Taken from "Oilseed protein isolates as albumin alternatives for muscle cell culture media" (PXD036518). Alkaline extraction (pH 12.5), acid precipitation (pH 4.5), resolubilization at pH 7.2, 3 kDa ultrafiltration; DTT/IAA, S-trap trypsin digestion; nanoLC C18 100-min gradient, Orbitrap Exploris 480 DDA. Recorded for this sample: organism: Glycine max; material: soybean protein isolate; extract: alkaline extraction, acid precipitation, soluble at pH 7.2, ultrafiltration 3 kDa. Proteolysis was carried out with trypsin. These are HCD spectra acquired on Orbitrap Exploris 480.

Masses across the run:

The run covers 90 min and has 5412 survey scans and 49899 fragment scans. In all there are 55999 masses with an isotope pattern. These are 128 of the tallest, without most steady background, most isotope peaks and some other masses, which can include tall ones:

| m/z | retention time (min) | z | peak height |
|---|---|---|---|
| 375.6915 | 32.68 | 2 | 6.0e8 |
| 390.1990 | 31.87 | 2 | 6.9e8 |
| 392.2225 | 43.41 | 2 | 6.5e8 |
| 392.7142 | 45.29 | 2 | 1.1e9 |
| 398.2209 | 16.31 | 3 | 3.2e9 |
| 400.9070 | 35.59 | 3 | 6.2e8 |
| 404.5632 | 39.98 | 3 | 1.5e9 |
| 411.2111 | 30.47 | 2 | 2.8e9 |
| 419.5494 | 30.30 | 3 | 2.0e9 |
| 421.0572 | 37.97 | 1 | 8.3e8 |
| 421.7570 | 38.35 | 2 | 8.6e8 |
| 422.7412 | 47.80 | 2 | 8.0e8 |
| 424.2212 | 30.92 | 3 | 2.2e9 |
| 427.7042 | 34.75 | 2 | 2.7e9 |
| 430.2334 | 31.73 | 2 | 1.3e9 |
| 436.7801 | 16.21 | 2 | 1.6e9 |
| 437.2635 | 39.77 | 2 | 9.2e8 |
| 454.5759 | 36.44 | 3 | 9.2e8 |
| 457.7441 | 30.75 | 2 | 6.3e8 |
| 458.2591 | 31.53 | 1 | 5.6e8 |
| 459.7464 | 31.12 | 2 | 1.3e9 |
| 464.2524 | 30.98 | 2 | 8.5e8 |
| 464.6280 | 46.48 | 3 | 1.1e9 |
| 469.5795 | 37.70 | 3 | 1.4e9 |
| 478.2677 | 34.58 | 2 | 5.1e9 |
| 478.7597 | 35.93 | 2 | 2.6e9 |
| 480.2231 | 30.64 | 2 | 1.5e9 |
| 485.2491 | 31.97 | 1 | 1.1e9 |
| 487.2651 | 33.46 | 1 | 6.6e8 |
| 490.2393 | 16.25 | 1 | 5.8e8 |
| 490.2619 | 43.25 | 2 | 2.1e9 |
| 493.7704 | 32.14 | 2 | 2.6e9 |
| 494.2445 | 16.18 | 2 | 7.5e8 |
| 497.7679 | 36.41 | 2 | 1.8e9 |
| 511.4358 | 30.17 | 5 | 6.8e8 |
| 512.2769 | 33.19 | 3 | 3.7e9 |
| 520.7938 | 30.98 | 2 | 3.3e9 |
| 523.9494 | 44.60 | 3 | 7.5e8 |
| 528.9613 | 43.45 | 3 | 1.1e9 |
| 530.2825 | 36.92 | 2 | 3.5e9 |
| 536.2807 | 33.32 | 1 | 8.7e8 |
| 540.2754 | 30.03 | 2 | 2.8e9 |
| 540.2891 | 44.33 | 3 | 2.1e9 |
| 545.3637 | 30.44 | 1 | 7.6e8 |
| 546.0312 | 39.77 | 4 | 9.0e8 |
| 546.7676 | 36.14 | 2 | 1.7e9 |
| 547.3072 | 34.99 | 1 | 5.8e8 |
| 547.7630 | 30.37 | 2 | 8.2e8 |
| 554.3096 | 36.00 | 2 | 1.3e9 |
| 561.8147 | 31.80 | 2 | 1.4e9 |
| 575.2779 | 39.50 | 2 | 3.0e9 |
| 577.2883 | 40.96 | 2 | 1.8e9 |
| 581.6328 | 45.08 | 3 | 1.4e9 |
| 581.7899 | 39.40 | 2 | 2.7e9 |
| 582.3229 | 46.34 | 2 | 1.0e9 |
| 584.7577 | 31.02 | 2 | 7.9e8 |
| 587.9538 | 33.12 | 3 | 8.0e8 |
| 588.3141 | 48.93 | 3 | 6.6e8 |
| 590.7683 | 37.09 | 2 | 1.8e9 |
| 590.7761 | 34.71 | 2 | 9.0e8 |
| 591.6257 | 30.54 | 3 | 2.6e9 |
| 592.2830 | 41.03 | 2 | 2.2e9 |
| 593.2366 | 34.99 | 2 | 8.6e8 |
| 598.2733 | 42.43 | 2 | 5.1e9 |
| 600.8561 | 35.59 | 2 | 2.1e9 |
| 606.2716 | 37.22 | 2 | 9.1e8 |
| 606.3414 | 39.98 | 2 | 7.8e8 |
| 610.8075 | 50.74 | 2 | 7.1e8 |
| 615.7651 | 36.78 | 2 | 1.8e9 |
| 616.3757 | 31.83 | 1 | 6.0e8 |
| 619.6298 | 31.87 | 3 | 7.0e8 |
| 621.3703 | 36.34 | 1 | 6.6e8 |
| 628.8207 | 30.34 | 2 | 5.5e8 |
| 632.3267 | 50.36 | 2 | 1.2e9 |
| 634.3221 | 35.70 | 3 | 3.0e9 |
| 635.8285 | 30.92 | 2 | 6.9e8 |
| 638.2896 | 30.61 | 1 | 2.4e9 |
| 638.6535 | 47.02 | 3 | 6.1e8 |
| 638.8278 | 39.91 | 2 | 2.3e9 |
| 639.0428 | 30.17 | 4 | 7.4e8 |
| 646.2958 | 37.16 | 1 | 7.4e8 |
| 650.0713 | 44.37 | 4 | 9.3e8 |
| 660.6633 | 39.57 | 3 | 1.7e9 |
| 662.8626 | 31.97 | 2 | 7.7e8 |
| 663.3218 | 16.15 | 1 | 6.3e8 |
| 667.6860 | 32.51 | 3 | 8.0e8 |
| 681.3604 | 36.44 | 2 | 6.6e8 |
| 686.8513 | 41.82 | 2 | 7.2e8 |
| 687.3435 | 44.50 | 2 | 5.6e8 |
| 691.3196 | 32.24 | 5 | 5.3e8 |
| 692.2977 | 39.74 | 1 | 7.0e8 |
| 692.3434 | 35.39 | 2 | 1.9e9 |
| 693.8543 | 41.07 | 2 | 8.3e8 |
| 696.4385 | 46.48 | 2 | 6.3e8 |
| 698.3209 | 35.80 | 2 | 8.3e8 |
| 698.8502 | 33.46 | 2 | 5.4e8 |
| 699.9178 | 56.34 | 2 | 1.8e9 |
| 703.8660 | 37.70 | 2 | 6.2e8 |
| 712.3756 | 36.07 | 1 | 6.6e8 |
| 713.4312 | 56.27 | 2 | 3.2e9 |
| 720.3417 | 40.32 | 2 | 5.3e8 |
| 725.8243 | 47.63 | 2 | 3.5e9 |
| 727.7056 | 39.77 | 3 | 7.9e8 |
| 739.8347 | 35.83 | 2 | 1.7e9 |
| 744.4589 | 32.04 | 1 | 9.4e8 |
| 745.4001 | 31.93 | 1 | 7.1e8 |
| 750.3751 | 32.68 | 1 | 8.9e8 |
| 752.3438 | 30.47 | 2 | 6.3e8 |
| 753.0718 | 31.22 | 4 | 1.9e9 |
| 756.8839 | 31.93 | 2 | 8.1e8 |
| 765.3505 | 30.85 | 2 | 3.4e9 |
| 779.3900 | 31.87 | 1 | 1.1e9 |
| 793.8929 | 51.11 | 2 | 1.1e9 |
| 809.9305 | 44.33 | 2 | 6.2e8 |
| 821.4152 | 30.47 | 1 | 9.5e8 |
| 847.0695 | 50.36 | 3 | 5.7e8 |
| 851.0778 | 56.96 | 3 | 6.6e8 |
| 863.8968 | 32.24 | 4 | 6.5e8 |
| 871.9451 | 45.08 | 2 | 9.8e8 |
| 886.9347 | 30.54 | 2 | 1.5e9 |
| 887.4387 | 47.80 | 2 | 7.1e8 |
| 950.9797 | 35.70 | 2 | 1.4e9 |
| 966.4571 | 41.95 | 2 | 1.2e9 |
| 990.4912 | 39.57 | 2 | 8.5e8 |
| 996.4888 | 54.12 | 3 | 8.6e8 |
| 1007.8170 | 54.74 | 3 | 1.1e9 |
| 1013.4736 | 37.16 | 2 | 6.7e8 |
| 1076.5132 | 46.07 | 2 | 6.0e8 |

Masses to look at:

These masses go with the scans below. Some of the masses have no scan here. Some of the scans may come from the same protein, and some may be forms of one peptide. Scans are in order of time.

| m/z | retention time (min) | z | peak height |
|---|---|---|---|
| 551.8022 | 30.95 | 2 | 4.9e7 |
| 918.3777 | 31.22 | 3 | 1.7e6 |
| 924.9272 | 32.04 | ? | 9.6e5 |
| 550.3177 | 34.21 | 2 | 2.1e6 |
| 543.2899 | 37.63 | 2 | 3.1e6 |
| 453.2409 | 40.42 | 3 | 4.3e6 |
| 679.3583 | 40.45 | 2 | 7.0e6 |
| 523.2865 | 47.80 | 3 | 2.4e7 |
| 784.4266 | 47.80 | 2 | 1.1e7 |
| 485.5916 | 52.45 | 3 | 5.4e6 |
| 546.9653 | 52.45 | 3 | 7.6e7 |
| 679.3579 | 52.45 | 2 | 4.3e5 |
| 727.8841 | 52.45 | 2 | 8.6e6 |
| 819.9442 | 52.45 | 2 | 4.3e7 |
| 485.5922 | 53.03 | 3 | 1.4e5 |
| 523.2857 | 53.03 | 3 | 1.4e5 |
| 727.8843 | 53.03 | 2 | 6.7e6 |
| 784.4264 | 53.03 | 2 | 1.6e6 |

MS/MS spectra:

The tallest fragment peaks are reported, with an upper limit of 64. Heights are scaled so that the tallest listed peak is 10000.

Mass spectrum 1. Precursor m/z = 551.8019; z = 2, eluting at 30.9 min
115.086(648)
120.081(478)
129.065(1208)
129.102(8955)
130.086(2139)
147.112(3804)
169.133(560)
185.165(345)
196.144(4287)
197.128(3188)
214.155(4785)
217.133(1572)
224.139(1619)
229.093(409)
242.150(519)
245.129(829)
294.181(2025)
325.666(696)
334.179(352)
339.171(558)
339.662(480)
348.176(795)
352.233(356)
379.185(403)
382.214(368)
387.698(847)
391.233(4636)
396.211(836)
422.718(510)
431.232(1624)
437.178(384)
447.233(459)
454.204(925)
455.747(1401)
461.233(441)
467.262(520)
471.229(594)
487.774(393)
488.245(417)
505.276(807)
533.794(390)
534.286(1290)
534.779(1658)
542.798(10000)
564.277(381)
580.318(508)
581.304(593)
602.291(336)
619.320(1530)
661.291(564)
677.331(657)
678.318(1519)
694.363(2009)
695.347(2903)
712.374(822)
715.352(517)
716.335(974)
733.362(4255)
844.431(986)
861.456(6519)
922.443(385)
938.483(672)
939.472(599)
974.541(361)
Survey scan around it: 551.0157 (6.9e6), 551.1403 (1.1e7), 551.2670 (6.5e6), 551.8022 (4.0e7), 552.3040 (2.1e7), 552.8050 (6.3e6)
Peptide call: QIKNNNPFK, 0.99
Source protein: Glycinin G1 (GY1, P04776)
Marked peaks: 120.081 = imm F, 129.102 = y1-H2O, 130.086 = y1-NH3, 147.112 = y1, 214.155 = a2, 217.133 = internal-PF-CO, 224.139 = b2-H2O, 229.093 = internal-NN, 242.150 = b2, 245.129 = internal-PF, 294.181 = y2, 348.176 = b6-NH3²⁺, 352.233 = b3-H2O, 391.233 = y3, 396.211 = b7-H2O²⁺, 422.718 = y7-NH3²⁺, 431.232 = y7²⁺, 467.262 = b4-NH3, 471.229 = internal-KNNN, 487.774 = y8²⁺, 488.245 = y4-NH3, 505.276 = y4, 542.798 = precursor-H2O²⁺, 580.318 = b5-H2O, 581.304 = b5-NH3, 602.291 = y5-NH3, 619.320 = y5, 694.363 = b6-H2O, 695.347 = b6-NH3, 712.374 = b6, 716.335 = y6-NH3, 733.362 = y6, 844.431 = y7-NH3, 861.456 = y7, 938.483 = b8-H2O, 939.472 = b8-NH3, 974.541 = y8

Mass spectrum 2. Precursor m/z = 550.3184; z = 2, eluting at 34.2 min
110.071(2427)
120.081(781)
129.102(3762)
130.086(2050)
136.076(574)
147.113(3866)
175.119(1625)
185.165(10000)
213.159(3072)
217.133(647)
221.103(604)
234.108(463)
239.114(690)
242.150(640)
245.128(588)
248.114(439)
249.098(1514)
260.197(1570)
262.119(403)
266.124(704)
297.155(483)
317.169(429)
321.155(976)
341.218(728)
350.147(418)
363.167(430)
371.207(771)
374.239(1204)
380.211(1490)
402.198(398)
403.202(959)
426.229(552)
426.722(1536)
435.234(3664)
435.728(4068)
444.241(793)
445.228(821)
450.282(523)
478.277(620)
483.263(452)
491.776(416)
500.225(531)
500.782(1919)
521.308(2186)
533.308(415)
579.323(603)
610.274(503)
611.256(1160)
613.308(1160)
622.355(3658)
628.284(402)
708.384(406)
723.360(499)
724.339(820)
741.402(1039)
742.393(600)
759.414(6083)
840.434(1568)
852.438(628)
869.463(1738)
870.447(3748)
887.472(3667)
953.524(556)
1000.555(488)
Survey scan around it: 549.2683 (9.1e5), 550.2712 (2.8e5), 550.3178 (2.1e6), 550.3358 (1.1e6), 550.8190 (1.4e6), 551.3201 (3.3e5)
Peptide call: VIQHTFNLK, 0.99
Source protein: Glycinin G1 (GY1, P04776) (or a close relative)
Marked peaks: 110.071 = imm H, 120.081 = imm F, 129.102 = y1-H2O, 130.086 = y1-NH3, 147.113 = y1, 185.165 = a2, 213.159 = b2, 221.103 = internal-HT-H2O, 239.114 = internal-HT, 242.150 = internal-IQ, 260.197 = y2, 262.119 = internal-FN, 266.124 = internal-QH, 341.218 = b3, 363.167 = internal-TFN, 371.207 = y6-H2O²⁺, 374.239 = y3, 380.211 = y6²⁺, 435.234 = y7-H2O²⁺, 435.728 = y7-NH3²⁺, 444.241 = y7²⁺, 450.282 = a4, 478.277 = b4, 491.776 = y8-H2O²⁺, 500.225 = internal-HTFN, 500.782 = y8²⁺, 521.308 = y4, 579.323 = b5, 622.355 = y5, 708.384 = b6-H2O, 741.402 = y6-H2O, 742.393 = y6-NH3, 759.414 = y6, 840.434 = b7, 869.463 = y7-H2O, 870.447 = y7-NH3, 887.472 = y7, 953.524 = b8, 1000.555 = y8

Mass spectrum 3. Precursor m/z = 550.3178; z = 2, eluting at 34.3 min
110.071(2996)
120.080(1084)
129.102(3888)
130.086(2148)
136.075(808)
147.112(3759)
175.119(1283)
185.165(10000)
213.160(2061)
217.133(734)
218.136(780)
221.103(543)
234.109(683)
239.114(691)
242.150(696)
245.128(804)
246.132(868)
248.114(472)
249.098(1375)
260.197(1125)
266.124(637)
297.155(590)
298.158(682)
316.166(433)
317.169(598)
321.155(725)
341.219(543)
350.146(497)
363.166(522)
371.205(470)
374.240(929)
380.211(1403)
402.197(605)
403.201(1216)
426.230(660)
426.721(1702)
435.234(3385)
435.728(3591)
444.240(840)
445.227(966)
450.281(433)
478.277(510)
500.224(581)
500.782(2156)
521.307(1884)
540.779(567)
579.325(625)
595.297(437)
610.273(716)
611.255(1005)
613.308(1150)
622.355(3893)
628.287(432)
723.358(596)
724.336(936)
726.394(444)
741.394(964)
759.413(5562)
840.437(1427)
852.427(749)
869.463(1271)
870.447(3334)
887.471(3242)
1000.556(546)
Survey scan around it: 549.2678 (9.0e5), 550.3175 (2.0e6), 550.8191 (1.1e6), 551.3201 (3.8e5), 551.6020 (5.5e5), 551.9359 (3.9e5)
The same precursor as scan 2 and at about the same time. Recurring here: that scan's y4, y5, y6, y6²⁺, y7, y7²⁺, y8 and y8²⁺.
Peptide call: VIQHTFNLK, 0.99
Source protein: Glycinin G1 (GY1, P04776) (or a close relative)
Marked peaks: 110.071 = imm H, 120.080 = imm F, 129.102 = y1-H2O, 130.086 = y1-NH3, 147.112 = y1, 185.165 = a2, 213.160 = b2, 221.103 = internal-HT-H2O, 239.114 = internal-HT, 242.150 = internal-IQ, 260.197 = y2, 266.124 = internal-QH, 341.219 = b3, 363.166 = internal-TFN, 371.205 = y6-H2O²⁺, 374.240 = y3, 380.211 = y6²⁺, 435.234 = y7-H2O²⁺, 435.728 = y7-NH3²⁺, 444.240 = y7²⁺, 450.281 = a4, 478.277 = b4, 500.224 = internal-HTFN, 500.782 = y8²⁺, 521.307 = y4, 579.325 = b5, 622.355 = y5, 726.394 = b6, 759.413 = y6, 840.437 = b7, 869.463 = y7-H2O, 870.447 = y7-NH3, 887.471 = y7, 1000.556 = y8

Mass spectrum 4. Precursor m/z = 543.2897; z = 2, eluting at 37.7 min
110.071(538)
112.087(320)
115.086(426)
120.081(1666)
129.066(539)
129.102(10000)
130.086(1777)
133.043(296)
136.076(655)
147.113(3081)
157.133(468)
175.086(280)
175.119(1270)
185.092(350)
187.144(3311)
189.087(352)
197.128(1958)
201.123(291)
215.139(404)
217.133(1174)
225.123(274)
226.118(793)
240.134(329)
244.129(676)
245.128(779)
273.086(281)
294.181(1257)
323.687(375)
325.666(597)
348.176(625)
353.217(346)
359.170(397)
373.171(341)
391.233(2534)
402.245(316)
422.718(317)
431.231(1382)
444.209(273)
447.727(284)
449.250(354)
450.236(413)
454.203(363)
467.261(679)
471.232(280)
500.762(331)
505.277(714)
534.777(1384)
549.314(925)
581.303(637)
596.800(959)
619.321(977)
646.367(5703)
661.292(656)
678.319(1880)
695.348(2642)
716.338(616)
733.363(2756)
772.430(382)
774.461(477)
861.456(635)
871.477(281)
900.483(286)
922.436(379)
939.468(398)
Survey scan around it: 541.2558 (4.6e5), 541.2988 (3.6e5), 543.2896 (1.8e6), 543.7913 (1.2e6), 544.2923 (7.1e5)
Against scan 1, this peptide measures about 17.02 Da lighter. Shared peaks include scan 1's y1, y2, y3, y4, y5, y6, y7 and y7²⁺. Moved by the same mass: scan 1's b2 to 225.123, b6 to 695.348.
Peptide call: [Gln->pyro-Glu]-QIKNNNPFK, 0.99
Source protein: Glycinin G1 (GY1, P04776)
Marked peaks: 120.081 = imm F, 129.102 = y1-H2O, 130.086 = y1-NH3, 147.113 = y1, 197.128 = a2, 217.133 = internal-PF-CO, 225.123 = b2, 245.128 = internal-PF, 294.181 = y2, 348.176 = b6²⁺, 353.217 = b3, 359.170 = internal-NPF, 391.233 = y3, 422.718 = y7-NH3²⁺, 431.231 = y7²⁺, 449.250 = b4-H2O, 450.236 = b4-NH3, 467.261 = b4, 471.232 = internal-KNNN, 505.277 = y4, 534.777 = precursor-NH3²⁺, 581.303 = b5, 619.321 = y5, 678.319 = b6-NH3, 695.348 = b6, 716.338 = y6-NH3, 733.363 = y6, 861.456 = y7, 922.436 = b8-NH3, 939.468 = b8

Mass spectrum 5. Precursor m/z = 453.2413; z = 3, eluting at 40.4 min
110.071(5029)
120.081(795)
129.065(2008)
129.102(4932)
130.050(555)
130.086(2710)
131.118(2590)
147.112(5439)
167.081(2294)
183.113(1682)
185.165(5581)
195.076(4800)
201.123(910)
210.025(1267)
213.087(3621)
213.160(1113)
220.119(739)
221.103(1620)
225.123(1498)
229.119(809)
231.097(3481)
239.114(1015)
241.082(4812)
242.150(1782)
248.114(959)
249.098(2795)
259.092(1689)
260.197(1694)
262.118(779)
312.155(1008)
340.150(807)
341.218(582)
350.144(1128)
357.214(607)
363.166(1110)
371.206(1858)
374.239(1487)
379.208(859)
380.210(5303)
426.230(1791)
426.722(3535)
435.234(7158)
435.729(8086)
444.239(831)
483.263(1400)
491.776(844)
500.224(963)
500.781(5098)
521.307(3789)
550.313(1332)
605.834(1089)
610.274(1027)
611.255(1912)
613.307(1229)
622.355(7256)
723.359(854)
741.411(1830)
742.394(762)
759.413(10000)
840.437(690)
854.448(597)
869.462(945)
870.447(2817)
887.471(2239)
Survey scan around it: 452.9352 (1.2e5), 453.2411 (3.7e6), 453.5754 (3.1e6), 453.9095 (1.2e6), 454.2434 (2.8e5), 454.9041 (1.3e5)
Against scan 2, the neutral mass is about 258.08 Da heavier. The peaks in common include that scan's y3, y4, y5, y6, y6²⁺, y7, y7²⁺ and y8²⁺.
Peptide call: EEVIQHTFNLK, 0.99
Source protein: Glycinin G1 (GY1, P04776) (or a close relative)
Marked peaks: 110.071 = imm H, 120.081 = imm F, 129.102 = y1-H2O, 130.086 = y1-NH3, 147.112 = y1, 185.165 = internal-VI-CO, 201.123 = internal-EV-CO, 213.160 = internal-VI, 221.103 = internal-HT-H2O, 229.119 = internal-EV, 231.097 = a2, 239.114 = internal-HT, 241.082 = b2-H2O, 242.150 = internal-IQ, 259.092 = b2, 260.197 = y2, 262.118 = internal-FN, 340.150 = b3-H2O, 341.218 = internal-VIQ, 357.214 = y3-NH3, 363.166 = internal-TFN, 371.206 = y6-H2O²⁺, 374.239 = y3, 379.208 = internal-IQH, 380.210 = y6²⁺, 435.234 = y7-H2O²⁺, 435.729 = y7-NH3²⁺, 444.239 = y7²⁺, 491.776 = y8-H2O²⁺, 500.224 = internal-HTFN, 500.781 = y8²⁺, 521.307 = y4, 550.313 = y9²⁺, 605.834 = y10-H2O²⁺, 622.355 = y5, 759.413 = y6, 869.462 = y7-H2O, 870.447 = y7-NH3, 887.471 = y7

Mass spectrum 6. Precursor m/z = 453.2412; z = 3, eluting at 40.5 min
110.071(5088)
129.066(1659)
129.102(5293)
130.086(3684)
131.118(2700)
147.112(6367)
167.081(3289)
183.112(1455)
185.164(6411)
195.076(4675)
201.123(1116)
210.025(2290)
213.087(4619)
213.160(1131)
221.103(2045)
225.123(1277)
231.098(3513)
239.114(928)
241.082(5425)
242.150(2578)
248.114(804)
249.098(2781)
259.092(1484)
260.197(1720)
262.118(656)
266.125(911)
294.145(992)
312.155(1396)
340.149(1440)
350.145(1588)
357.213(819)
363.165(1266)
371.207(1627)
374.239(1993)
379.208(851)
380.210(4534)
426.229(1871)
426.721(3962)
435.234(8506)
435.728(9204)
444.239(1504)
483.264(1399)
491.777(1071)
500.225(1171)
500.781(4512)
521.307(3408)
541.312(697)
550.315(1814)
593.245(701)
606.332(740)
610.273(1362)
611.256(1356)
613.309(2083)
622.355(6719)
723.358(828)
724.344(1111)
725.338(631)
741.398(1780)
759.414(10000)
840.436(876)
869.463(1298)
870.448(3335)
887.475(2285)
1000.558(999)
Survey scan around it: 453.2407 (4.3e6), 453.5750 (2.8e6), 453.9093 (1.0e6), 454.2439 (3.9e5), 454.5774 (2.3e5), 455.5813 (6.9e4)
Same precursor as scan 5 and at about the same time. Shared peaks include scan 5's y4, y5, y6, y6²⁺, y7, y7²⁺, y8²⁺ and y9²⁺.
Peptide call: EEVIQHTFNLK, 0.99
Source protein: Glycinin G1 (GY1, P04776) (or a close relative)
Marked peaks: 110.071 = imm H, 129.102 = y1-H2O, 130.086 = y1-NH3, 147.112 = y1, 185.164 = internal-VI-CO, 213.160 = internal-VI, 221.103 = internal-HT-H2O, 231.098 = a2, 239.114 = internal-HT, 241.082 = b2-H2O, 242.150 = internal-IQ, 259.092 = b2, 260.197 = y2, 262.118 = internal-FN, 266.125 = internal-QH, 340.149 = b3-H2O, 357.213 = y3-NH3, 363.165 = internal-TFN, 371.207 = y6-H2O²⁺, 374.239 = y3, 379.208 = internal-IQH, 380.210 = y6²⁺, 435.234 = y7-H2O²⁺, 435.728 = y7-NH3²⁺, 444.239 = y7²⁺, 491.777 = y8-H2O²⁺, 500.225 = internal-HTFN, 500.781 = y8²⁺, 521.307 = y4, 541.312 = y9-H2O²⁺, 550.315 = y9²⁺, 622.355 = y5, 741.398 = y6-H2O, 759.414 = y6, 869.463 = y7-H2O, 870.448 = y7-NH3, 887.475 = y7, 1000.558 = y8

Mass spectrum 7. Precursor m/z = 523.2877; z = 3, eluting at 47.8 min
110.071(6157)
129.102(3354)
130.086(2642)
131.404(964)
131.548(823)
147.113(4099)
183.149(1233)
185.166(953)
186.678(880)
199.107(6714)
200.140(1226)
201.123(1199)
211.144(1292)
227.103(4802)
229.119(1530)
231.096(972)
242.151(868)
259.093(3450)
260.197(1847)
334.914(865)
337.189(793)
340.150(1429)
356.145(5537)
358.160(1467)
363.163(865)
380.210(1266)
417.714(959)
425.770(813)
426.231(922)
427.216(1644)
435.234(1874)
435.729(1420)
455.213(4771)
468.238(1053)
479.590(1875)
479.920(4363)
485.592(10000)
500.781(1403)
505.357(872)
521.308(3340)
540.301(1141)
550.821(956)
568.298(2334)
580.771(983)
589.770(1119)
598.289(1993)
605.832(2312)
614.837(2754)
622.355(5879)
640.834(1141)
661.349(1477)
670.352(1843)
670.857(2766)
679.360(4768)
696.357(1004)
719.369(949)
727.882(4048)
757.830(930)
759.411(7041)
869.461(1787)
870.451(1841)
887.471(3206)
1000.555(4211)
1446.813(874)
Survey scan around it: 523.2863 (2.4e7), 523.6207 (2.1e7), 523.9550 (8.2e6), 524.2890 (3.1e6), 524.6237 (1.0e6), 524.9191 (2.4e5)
Compared with scan 5, this peptide measures about 210.14 Da heavier. The peaks in common include that scan's y1, y2, y4, y5, y6, y6²⁺, y7 and y8²⁺.
Peptide call: LPEEVIQHTFNLK, 0.99
Source protein: Glycinin G1 (GY1, P04776) (or a close relative)
Marked peaks: 110.071 = imm H, 129.102 = y1-H2O, 130.086 = y1-NH3, 147.113 = y1, 183.149 = a2, 199.107 = internal-PE-CO, 201.123 = internal-EV-CO, 211.144 = b2, 227.103 = internal-PE, 229.119 = internal-EV, 231.096 = internal-EE-CO, 242.151 = internal-IQ, 259.093 = internal-EE, 260.197 = y2, 340.150 = internal-EEV-H2O, 356.145 = internal-PEE, 358.160 = internal-EEV, 363.163 = internal-TFN, 380.210 = y6²⁺, 435.234 = y7-H2O²⁺, 435.729 = y7-NH3²⁺, 455.213 = internal-PEEV, 485.592 = y12³⁺, 500.781 = y8²⁺, 521.308 = y4, 540.301 = a5, 568.298 = b5, 605.832 = y10-H2O²⁺, 614.837 = y10²⁺, 622.355 = y5, 670.352 = y11-H2O²⁺, 670.857 = y11-H2O²⁺ iso1, 679.360 = y11²⁺, 696.357 = internal-PEEVIQ, 719.369 = y12-NH3²⁺, 727.882 = y12²⁺, 759.411 = y6, 869.461 = y7-H2O, 870.451 = y7-NH3, 887.471 = y7, 1000.555 = y8

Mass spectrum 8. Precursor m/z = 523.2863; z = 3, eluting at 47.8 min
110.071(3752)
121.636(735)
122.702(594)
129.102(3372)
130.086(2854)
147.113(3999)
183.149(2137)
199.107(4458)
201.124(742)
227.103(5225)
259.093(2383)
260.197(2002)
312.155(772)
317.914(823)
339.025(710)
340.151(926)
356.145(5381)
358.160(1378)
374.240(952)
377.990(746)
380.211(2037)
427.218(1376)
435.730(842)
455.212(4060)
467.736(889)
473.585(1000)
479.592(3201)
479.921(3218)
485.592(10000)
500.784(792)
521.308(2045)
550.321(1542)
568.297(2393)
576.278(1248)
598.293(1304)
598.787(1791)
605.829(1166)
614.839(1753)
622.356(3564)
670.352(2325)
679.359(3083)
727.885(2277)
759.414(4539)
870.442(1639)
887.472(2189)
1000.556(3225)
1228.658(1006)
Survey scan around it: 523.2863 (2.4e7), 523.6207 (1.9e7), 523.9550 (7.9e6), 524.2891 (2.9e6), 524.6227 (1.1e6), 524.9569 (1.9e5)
Same precursor as scan 7 and at about the same time. Recurring here: that scan's y6²⁺, y7, y8, y8²⁺, y10²⁺, y11²⁺, y12²⁺ and y12³⁺.
Peptide call: LPEEVIQHTFNLK, 0.99
Source protein: Glycinin G1 (GY1, P04776) (or a close relative)
Marked peaks: 110.071 = imm H, 129.102 = y1-H2O, 130.086 = y1-NH3, 147.113 = y1, 183.149 = a2, 199.107 = internal-PE-CO, 227.103 = internal-PE, 259.093 = internal-EE, 260.197 = y2, 340.151 = internal-EEV-H2O, 356.145 = internal-PEE, 358.160 = internal-EEV, 374.240 = y3, 380.211 = y6²⁺, 435.730 = y7-NH3²⁺, 455.212 = internal-PEEV, 485.592 = y12³⁺, 500.784 = y8²⁺, 521.308 = y4, 550.321 = y9²⁺, 568.297 = b5, 605.829 = y10-H2O²⁺, 614.839 = y10²⁺, 622.356 = y5, 670.352 = y11-H2O²⁺, 679.359 = y11²⁺, 727.885 = y12²⁺, 759.414 = y6, 870.442 = y7-NH3, 887.472 = y7, 1000.556 = y8, 1228.658 = y10

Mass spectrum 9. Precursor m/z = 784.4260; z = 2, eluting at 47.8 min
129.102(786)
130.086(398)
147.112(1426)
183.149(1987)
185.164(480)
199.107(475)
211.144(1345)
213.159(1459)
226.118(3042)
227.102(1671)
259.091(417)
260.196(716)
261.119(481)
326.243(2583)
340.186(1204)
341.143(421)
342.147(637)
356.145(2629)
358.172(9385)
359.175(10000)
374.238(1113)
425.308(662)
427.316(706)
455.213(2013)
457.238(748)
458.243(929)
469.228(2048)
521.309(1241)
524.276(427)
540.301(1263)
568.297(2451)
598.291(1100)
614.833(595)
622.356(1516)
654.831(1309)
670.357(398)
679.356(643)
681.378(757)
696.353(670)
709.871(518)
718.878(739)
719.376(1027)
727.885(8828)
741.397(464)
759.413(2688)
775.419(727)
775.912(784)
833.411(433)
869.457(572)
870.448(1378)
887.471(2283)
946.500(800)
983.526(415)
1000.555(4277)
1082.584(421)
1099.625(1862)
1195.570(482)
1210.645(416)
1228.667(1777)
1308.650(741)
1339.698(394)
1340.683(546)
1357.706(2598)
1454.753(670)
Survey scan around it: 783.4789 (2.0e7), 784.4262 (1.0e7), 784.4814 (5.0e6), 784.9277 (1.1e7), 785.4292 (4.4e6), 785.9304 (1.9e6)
The same neutral mass as scan 8, in a different charge state and at about the same time. The peaks in common include scan 8's y5, y6, y7, y8, y10, y10²⁺, y11²⁺ and y12²⁺.
Peptide call: LPEEVIQHTFNLK, 0.99
Source protein: Glycinin G1 (GY1, P04776) (or a close relative)
Marked peaks: 129.102 = y1-H2O, 130.086 = y1-NH3, 147.112 = y1, 183.149 = a2, 185.164 = internal-VI-CO, 199.107 = internal-PE-CO, 211.144 = b2, 213.159 = internal-VI, 227.102 = internal-PE, 259.091 = internal-EE, 260.196 = y2, 340.186 = b3, 356.145 = internal-PEE, 374.238 = y3, 455.213 = internal-PEEV, 469.228 = b4, 521.309 = y4, 524.276 = b9²⁺, 540.301 = a5, 568.297 = b5, 614.833 = y10²⁺, 622.356 = y5, 654.831 = b11²⁺, 670.357 = y11-H2O²⁺, 679.356 = y11²⁺, 681.378 = b6, 696.353 = internal-PEEVIQ, 718.878 = y12-H2O²⁺, 719.376 = y12-NH3²⁺, 727.885 = y12²⁺, 741.397 = y6-H2O, 759.413 = y6, 775.419 = precursor-H2O²⁺, 775.912 = precursor-NH3²⁺, 869.457 = y7-H2O, 870.448 = y7-NH3, 887.471 = y7, 946.500 = b8, 983.526 = y8-NH3, 1000.555 = y8, 1099.625 = y9, 1210.645 = y10-H2O, 1228.667 = y10, 1308.650 = b11, 1339.698 = y11-H2O, 1340.683 = y11-NH3, 1357.706 = y11, 1454.753 = y12

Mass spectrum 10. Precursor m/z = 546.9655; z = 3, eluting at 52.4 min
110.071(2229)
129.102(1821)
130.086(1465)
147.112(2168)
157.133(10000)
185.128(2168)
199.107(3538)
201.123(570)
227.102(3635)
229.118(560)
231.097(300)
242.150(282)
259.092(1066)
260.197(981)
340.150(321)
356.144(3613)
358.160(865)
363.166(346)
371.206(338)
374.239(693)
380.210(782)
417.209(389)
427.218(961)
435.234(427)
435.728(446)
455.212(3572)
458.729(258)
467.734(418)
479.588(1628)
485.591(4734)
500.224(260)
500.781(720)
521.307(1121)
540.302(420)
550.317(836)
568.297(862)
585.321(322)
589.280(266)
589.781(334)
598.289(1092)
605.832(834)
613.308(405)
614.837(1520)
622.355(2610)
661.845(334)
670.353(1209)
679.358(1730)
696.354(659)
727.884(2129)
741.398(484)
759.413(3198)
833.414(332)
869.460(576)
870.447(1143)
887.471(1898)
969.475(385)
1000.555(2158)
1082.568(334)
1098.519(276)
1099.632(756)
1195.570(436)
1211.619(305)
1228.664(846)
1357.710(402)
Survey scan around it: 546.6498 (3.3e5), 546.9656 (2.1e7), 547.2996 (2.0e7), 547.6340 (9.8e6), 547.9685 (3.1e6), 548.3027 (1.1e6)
Relative to scan 7, the neutral mass is about 71.03 Da heavier. Shared peaks include scan 7's y6²⁺, y7, y8, y8²⁺, y10²⁺, y11²⁺, y12²⁺ and y12³⁺.
Peptide call: ALPEEVIQHTFNLK, 0.99
Source protein: Glycinin G1 (GY1, P04776) (or a close relative)
Marked peaks: 110.071 = imm H, 129.102 = y1-H2O, 130.086 = y1-NH3, 147.112 = y1, 157.133 = a2, 185.128 = b2, 199.107 = internal-PE-CO, 201.123 = internal-EV-CO, 227.102 = internal-PE, 229.118 = internal-EV, 231.097 = internal-EE-CO, 242.150 = internal-IQ, 259.092 = internal-EE, 260.197 = y2, 340.150 = internal-EEV-H2O, 356.144 = internal-PEE, 358.160 = internal-EEV, 363.166 = internal-TFN, 371.206 = y6-H2O²⁺, 374.239 = y3, 380.210 = y6²⁺, 435.234 = y7-H2O²⁺, 435.728 = y7-NH3²⁺, 455.212 = internal-PEEV, 485.591 = y12³⁺, 500.224 = internal-HTFN, 500.781 = y8²⁺, 521.307 = y4, 550.317 = y9²⁺, 568.297 = internal-PEEVI, 605.832 = y10-H2O²⁺, 614.837 = y10²⁺, 622.355 = y5, 670.353 = y11-H2O²⁺, 679.358 = y11²⁺, 696.354 = internal-PEEVIQ, 727.884 = y12²⁺, 741.398 = y6-H2O, 759.413 = y6, 869.460 = y7-H2O, 870.447 = y7-NH3, 887.471 = y7, 1000.555 = y8, 1099.632 = y9, 1228.664 = y10, 1357.710 = y11

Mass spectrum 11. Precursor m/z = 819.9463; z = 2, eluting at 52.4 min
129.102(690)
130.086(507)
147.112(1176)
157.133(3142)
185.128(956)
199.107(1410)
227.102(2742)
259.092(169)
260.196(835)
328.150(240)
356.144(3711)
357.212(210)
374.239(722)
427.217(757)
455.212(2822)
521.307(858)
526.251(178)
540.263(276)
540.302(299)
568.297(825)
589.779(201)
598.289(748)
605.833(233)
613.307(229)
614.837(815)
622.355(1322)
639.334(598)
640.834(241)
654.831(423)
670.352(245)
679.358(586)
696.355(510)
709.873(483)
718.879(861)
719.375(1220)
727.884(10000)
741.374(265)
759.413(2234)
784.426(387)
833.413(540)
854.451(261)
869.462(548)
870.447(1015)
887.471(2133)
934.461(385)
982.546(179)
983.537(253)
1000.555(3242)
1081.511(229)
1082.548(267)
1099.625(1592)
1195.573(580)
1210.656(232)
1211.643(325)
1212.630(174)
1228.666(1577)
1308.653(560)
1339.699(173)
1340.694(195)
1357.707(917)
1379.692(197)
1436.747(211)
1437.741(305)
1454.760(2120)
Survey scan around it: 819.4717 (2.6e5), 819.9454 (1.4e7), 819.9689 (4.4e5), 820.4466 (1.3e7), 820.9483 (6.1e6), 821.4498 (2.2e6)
The same neutral mass as scan 10, in a different charge state and at about the same time. Shared peaks include scan 10's y7, y8, y9, y10, y10²⁺, y11, y11²⁺ and y12²⁺.
Peptide call: ALPEEVIQHTFNLK, 0.99
Source protein: Glycinin G1 (GY1, P04776) (or a close relative)
Marked peaks: 129.102 = y1-H2O, 130.086 = y1-NH3, 147.112 = y1, 157.133 = a2, 185.128 = b2, 199.107 = internal-PE-CO, 227.102 = internal-PE, 259.092 = internal-EE, 260.196 = y2, 356.144 = internal-PEE, 357.212 = y3-NH3, 374.239 = y3, 455.212 = internal-PEEV, 521.307 = y4, 540.263 = b5, 568.297 = internal-PEEVI, 605.833 = y10-H2O²⁺, 614.837 = y10²⁺, 622.355 = y5, 639.334 = b6, 670.352 = y11-H2O²⁺, 679.358 = y11²⁺, 696.355 = internal-PEEVIQ, 718.879 = y12-H2O²⁺, 719.375 = y12-NH3²⁺, 727.884 = y12²⁺, 759.413 = y6, 784.426 = y13²⁺, 869.462 = y7-H2O, 870.447 = y7-NH3, 887.471 = y7, 982.546 = y8-H2O, 983.537 = y8-NH3, 1000.555 = y8, 1099.625 = y9, 1210.656 = y10-H2O, 1211.643 = y10-NH3, 1228.666 = y10, 1339.699 = y11-H2O, 1340.694 = y11-H2O iso1, 1357.707 = y11, 1379.692 = b12, 1436.747 = y12-H2O, 1437.741 = y12-NH3, 1454.760 = y12

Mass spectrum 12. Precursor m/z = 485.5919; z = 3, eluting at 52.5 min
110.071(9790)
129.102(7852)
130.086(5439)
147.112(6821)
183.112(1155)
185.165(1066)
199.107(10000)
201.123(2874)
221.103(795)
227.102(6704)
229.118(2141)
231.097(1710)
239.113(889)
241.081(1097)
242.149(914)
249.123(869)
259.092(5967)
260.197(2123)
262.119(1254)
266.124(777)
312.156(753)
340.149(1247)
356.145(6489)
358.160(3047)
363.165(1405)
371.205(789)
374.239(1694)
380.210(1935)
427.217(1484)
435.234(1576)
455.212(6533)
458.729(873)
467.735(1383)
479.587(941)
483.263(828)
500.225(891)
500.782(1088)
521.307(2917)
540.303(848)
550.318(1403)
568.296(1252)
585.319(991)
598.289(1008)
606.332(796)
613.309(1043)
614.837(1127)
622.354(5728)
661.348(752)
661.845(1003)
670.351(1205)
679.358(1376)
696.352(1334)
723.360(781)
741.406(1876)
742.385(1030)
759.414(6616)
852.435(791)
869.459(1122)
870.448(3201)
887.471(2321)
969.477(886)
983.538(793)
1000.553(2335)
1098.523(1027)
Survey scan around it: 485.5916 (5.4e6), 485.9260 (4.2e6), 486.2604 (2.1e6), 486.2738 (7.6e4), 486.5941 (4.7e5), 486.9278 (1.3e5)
Against scan 5, this peptide measures about 97.05 Da heavier. The peaks in common include scan 5's y3, y4, y5, y6, y6²⁺, y7, y8²⁺ and y9²⁺. Shifted by that mass: that scan's b2 to 356.145 (b3 here).
Peptide call: PEEVIQHTFNLK, 0.99
Source protein: Glycinin G1 (GY1, P04776) (or a close relative)
Marked peaks: 110.071 = imm H, 129.102 = y1-H2O, 130.086 = y1-NH3, 147.112 = y1, 199.107 = a2, 201.123 = internal-EV-CO, 221.103 = internal-HT-H2O, 227.102 = b2, 229.118 = internal-EV, 231.097 = internal-EE-CO, 239.113 = internal-HT, 241.081 = internal-EE-H2O, 242.149 = internal-IQ, 249.123 = internal-TF, 259.092 = internal-EE, 260.197 = y2, 262.119 = internal-FN, 266.124 = internal-QH, 340.149 = internal-EEV-H2O, 356.145 = b3, 358.160 = internal-EEV, 363.165 = internal-TFN, 371.205 = y6-H2O²⁺, 374.239 = y3, 380.210 = y6²⁺, 427.217 = a4, 435.234 = y7-H2O²⁺, 455.212 = b4, 458.729 = b8-H2O²⁺, 467.735 = b8²⁺, 479.587 = precursor-H2O³⁺, 500.225 = internal-HTFN, 500.782 = y8²⁺, 521.307 = y4, 540.303 = a5, 550.318 = y9²⁺, 568.296 = b5, 598.289 = b10²⁺, 614.837 = y10²⁺, 622.354 = y5, 670.351 = y11-H2O²⁺, 679.358 = y11²⁺, 696.352 = b6, 741.406 = y6-H2O, 742.385 = y6-NH3, 759.414 = y6, 869.459 = y7-H2O, 870.448 = y7-NH3, 887.471 = y7, 1000.553 = y8

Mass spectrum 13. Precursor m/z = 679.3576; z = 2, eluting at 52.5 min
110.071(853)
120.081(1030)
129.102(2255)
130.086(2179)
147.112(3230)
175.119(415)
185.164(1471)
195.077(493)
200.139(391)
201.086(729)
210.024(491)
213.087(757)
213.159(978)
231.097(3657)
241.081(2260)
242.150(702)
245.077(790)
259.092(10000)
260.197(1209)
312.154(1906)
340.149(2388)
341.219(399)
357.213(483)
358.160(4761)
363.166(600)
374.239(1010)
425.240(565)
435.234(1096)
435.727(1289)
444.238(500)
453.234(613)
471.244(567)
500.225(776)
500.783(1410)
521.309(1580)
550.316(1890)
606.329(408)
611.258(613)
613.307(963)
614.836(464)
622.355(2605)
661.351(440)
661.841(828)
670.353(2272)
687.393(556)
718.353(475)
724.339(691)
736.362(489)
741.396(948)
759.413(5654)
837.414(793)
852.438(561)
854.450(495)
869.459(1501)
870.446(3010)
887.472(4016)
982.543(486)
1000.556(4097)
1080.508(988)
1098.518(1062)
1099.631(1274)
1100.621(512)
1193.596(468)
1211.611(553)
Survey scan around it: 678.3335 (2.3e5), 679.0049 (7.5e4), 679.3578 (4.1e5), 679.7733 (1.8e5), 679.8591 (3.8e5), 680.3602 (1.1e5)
Same neutral mass as scan 6, at another charge, but 12 min later. The peaks in common include scan 6's y4, y5, y6, y7, y7²⁺, y8, y8²⁺ and y9²⁺.
Peptide call: EEVIQHTFNLK, 0.99
Source protein: Glycinin G1 (GY1, P04776) (or a close relative)
Marked peaks: 110.071 = imm H, 120.081 = imm F, 129.102 = y1-H2O, 130.086 = y1-NH3, 147.112 = y1, 185.164 = internal-VI-CO, 213.159 = internal-VI, 231.097 = a2, 241.081 = b2-H2O, 242.150 = internal-IQ, 259.092 = b2, 260.197 = y2, 340.149 = b3-H2O, 341.219 = internal-VIQ, 357.213 = y3-NH3, 358.160 = b3, 363.166 = internal-TFN, 374.239 = y3, 435.234 = y7-H2O²⁺, 435.727 = y7-NH3²⁺, 444.238 = y7²⁺, 453.234 = b4-H2O, 471.244 = b4, 500.225 = internal-HTFN, 500.783 = y8²⁺, 521.309 = y4, 550.316 = y9²⁺, 606.329 = y10-NH3²⁺, 614.836 = y10²⁺, 622.355 = y5, 670.353 = precursor-H2O²⁺, 718.353 = b6-H2O, 736.362 = b6, 741.396 = y6-H2O, 759.413 = y6, 837.414 = b7, 869.459 = y7-H2O, 870.446 = y7-NH3, 887.472 = y7, 982.543 = y8-H2O, 1000.556 = y8, 1080.508 = b9-H2O, 1098.518 = b9, 1099.631 = y9, 1193.596 = b10-H2O, 1211.611 = b10

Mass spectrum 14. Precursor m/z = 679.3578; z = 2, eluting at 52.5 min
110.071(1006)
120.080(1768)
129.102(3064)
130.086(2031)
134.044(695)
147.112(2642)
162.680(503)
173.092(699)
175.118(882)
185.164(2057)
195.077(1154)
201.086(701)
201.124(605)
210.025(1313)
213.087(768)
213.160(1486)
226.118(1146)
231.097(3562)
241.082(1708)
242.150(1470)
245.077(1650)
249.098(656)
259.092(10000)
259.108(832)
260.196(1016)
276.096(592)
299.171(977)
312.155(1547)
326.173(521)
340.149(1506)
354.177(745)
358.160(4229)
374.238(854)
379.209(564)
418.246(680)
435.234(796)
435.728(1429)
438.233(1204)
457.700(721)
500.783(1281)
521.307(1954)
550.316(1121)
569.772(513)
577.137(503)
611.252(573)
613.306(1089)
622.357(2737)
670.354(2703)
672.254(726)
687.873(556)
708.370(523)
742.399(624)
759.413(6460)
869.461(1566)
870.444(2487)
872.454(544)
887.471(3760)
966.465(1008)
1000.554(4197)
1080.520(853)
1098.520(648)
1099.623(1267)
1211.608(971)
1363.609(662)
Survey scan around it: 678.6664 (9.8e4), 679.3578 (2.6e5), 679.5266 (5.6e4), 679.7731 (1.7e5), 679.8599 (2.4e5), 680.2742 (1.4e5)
The same precursor as scan 13 and at about the same time. The peaks in common include scan 13's y4, y5, y6, y7, y8, y8²⁺, y9 and y9²⁺.
Peptide call: EEVIQHTFNLK, 0.99
Source protein: Glycinin G1 (GY1, P04776) (or a close relative)
Marked peaks: 110.071 = imm H, 120.080 = imm F, 129.102 = y1-H2O, 130.086 = y1-NH3, 147.112 = y1, 185.164 = internal-VI-CO, 213.160 = internal-VI, 231.097 = a2, 241.082 = b2-H2O, 242.150 = internal-IQ, 259.092 = b2, 260.196 = y2, 340.149 = b3-H2O, 358.160 = b3, 374.238 = y3, 379.209 = internal-IQH, 435.234 = y7-H2O²⁺, 435.728 = y7-NH3²⁺, 500.783 = y8²⁺, 521.307 = y4, 550.316 = y9²⁺, 622.357 = y5, 670.354 = precursor-H2O²⁺, 759.413 = y6, 869.461 = y7-H2O, 870.444 = y7-NH3, 887.471 = y7, 966.465 = b8-H2O, 1000.554 = y8, 1098.520 = b9, 1099.623 = y9, 1211.608 = b10

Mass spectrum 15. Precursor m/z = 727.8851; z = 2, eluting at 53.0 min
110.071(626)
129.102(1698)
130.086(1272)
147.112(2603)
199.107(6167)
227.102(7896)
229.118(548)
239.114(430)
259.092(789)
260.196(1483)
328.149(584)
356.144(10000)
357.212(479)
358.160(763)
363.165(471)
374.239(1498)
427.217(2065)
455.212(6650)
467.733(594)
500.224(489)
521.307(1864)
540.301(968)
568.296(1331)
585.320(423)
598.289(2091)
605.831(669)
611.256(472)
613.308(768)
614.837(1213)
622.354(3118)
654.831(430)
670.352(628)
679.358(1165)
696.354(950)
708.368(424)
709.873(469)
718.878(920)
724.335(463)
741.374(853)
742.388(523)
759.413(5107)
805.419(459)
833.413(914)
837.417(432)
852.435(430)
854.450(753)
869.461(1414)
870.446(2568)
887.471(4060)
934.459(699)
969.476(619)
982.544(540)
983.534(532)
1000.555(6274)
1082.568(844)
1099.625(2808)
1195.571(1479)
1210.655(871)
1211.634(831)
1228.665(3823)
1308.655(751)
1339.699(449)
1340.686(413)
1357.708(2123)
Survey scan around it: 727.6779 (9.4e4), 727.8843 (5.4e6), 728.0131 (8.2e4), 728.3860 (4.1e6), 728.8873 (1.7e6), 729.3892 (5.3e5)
The same neutral mass as scan 12, in a different charge state. Recurring here: scan 12's y3, y4, y5, y6, y7, y8, y10²⁺ and y11²⁺.
Peptide call: PEEVIQHTFNLK, 0.99
Source protein: Glycinin G1 (GY1, P04776) (or a close relative)
Marked peaks: 110.071 = imm H, 129.102 = y1-H2O, 130.086 = y1-NH3, 147.112 = y1, 199.107 = a2, 227.102 = b2, 229.118 = internal-EV, 239.114 = internal-HT, 259.092 = internal-EE, 260.196 = y2, 328.149 = a3, 356.144 = b3, 357.212 = y3-NH3, 358.160 = internal-EEV, 363.165 = internal-TFN, 374.239 = y3, 427.217 = a4, 455.212 = b4, 467.733 = b8²⁺, 500.224 = internal-HTFN, 521.307 = y4, 540.301 = a5, 568.296 = b5, 598.289 = b10²⁺, 605.831 = y10-H2O²⁺, 614.837 = y10²⁺, 622.354 = y5, 654.831 = b11²⁺, 670.352 = y11-H2O²⁺, 679.358 = y11²⁺, 696.354 = b6, 718.878 = precursor-H2O²⁺, 742.388 = y6-NH3, 759.413 = y6, 805.419 = a7, 833.413 = b7, 869.461 = y7-H2O, 870.446 = y7-NH3, 887.471 = y7, 934.459 = b8, 982.544 = y8-H2O, 983.534 = y8-NH3, 1000.555 = y8, 1099.625 = y9, 1195.571 = b10, 1210.655 = y10-H2O, 1211.634 = y10-NH3, 1228.665 = y10, 1308.655 = b11, 1339.699 = y11-H2O, 1340.686 = y11-NH3, 1357.708 = y11

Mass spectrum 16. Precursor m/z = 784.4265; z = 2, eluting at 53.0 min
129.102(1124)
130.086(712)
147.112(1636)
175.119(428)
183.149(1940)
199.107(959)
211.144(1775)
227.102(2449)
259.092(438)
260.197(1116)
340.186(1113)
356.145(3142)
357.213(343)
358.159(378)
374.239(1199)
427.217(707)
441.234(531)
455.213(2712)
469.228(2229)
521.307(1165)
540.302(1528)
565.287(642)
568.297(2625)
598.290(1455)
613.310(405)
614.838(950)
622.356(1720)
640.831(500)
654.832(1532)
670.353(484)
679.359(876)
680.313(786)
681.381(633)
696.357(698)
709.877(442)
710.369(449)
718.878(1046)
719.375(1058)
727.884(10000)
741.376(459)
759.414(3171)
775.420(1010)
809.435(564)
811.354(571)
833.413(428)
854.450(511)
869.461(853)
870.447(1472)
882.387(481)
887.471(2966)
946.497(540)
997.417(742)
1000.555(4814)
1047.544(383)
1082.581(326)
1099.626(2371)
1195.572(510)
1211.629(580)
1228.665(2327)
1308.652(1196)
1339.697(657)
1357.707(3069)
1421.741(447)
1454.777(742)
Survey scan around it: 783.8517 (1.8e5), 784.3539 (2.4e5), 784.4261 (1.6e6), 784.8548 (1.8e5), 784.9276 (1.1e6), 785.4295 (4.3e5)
The same precursor as scan 9, but 5 min later. Recurring here: that scan's y7, y8, y9, y10, y10²⁺, y11, y11²⁺ and y12²⁺.
Peptide call: LPEEVIQHTFNLK, 0.99
Source protein: Glycinin G1 (GY1, P04776) (or a close relative)
Marked peaks: 129.102 = y1-H2O, 130.086 = y1-NH3, 147.112 = y1, 183.149 = a2, 199.107 = internal-PE-CO, 211.144 = b2, 227.102 = internal-PE, 259.092 = internal-EE, 260.197 = y2, 340.186 = b3, 356.145 = internal-PEE, 357.213 = y3-NH3, 358.159 = internal-EEV, 374.239 = y3, 441.234 = a4, 455.213 = internal-PEEV, 469.228 = b4, 521.307 = y4, 540.302 = a5, 568.297 = b5, 614.838 = y10²⁺, 622.356 = y5, 654.832 = b11²⁺, 670.353 = y11-H2O²⁺, 679.359 = y11²⁺, 681.381 = b6, 696.357 = internal-PEEVIQ, 718.878 = y12-H2O²⁺, 719.375 = y12-NH3²⁺, 727.884 = y12²⁺, 759.414 = y6, 775.420 = precursor-H2O²⁺, 809.435 = b7, 869.461 = y7-H2O, 870.447 = y7-NH3, 887.471 = y7, 946.497 = b8, 1000.555 = y8, 1047.544 = b9, 1099.626 = y9, 1228.665 = y10, 1308.652 = b11, 1339.697 = y11-H2O, 1357.707 = y11, 1421.741 = b12

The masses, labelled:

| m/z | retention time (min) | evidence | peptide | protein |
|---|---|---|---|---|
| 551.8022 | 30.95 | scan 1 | QIKNNNPFK | GY1 |
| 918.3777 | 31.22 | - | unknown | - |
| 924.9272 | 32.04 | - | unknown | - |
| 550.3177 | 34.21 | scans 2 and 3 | VIQHTFNLK | GY1 (or a close relative) |
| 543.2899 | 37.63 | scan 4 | [Gln->pyro-Glu]-QIKNNNPFK | GY1 |
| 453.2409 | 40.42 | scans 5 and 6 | EEVIQHTFNLK | GY1 (or a close relative) |
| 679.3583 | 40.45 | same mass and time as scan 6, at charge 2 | EEVIQHTFNLK | GY1 (or a close relative) |
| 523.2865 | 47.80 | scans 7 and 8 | LPEEVIQHTFNLK | GY1 (or a close relative) |
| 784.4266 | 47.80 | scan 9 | LPEEVIQHTFNLK | GY1 (or a close relative) |
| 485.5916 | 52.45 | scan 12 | PEEVIQHTFNLK | GY1 (or a close relative) |
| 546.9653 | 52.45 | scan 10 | ALPEEVIQHTFNLK | GY1 (or a close relative) |
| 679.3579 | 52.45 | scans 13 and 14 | EEVIQHTFNLK | GY1 (or a close relative) |
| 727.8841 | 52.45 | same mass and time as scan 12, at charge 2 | PEEVIQHTFNLK | GY1 (or a close relative) |
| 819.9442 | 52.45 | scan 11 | ALPEEVIQHTFNLK | GY1 (or a close relative) |
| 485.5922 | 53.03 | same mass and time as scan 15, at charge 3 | PEEVIQHTFNLK | GY1 (or a close relative) |
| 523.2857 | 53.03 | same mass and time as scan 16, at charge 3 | LPEEVIQHTFNLK | GY1 (or a close relative) |
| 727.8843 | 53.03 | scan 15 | PEEVIQHTFNLK | GY1 (or a close relative) |
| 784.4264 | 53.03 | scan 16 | LPEEVIQHTFNLK | GY1 (or a close relative) |

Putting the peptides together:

- Scans 1, 2, 3, 4, 5, 6, 7, 8, 9, 10, 11, 12, 13, 14, 15 and 16: 6 peptides of Glycinin G1 (GY1, P04776). These scans cover residues 454-467 and 473-481 of its 495 residues. 5 of the peptides could also come from a close relative.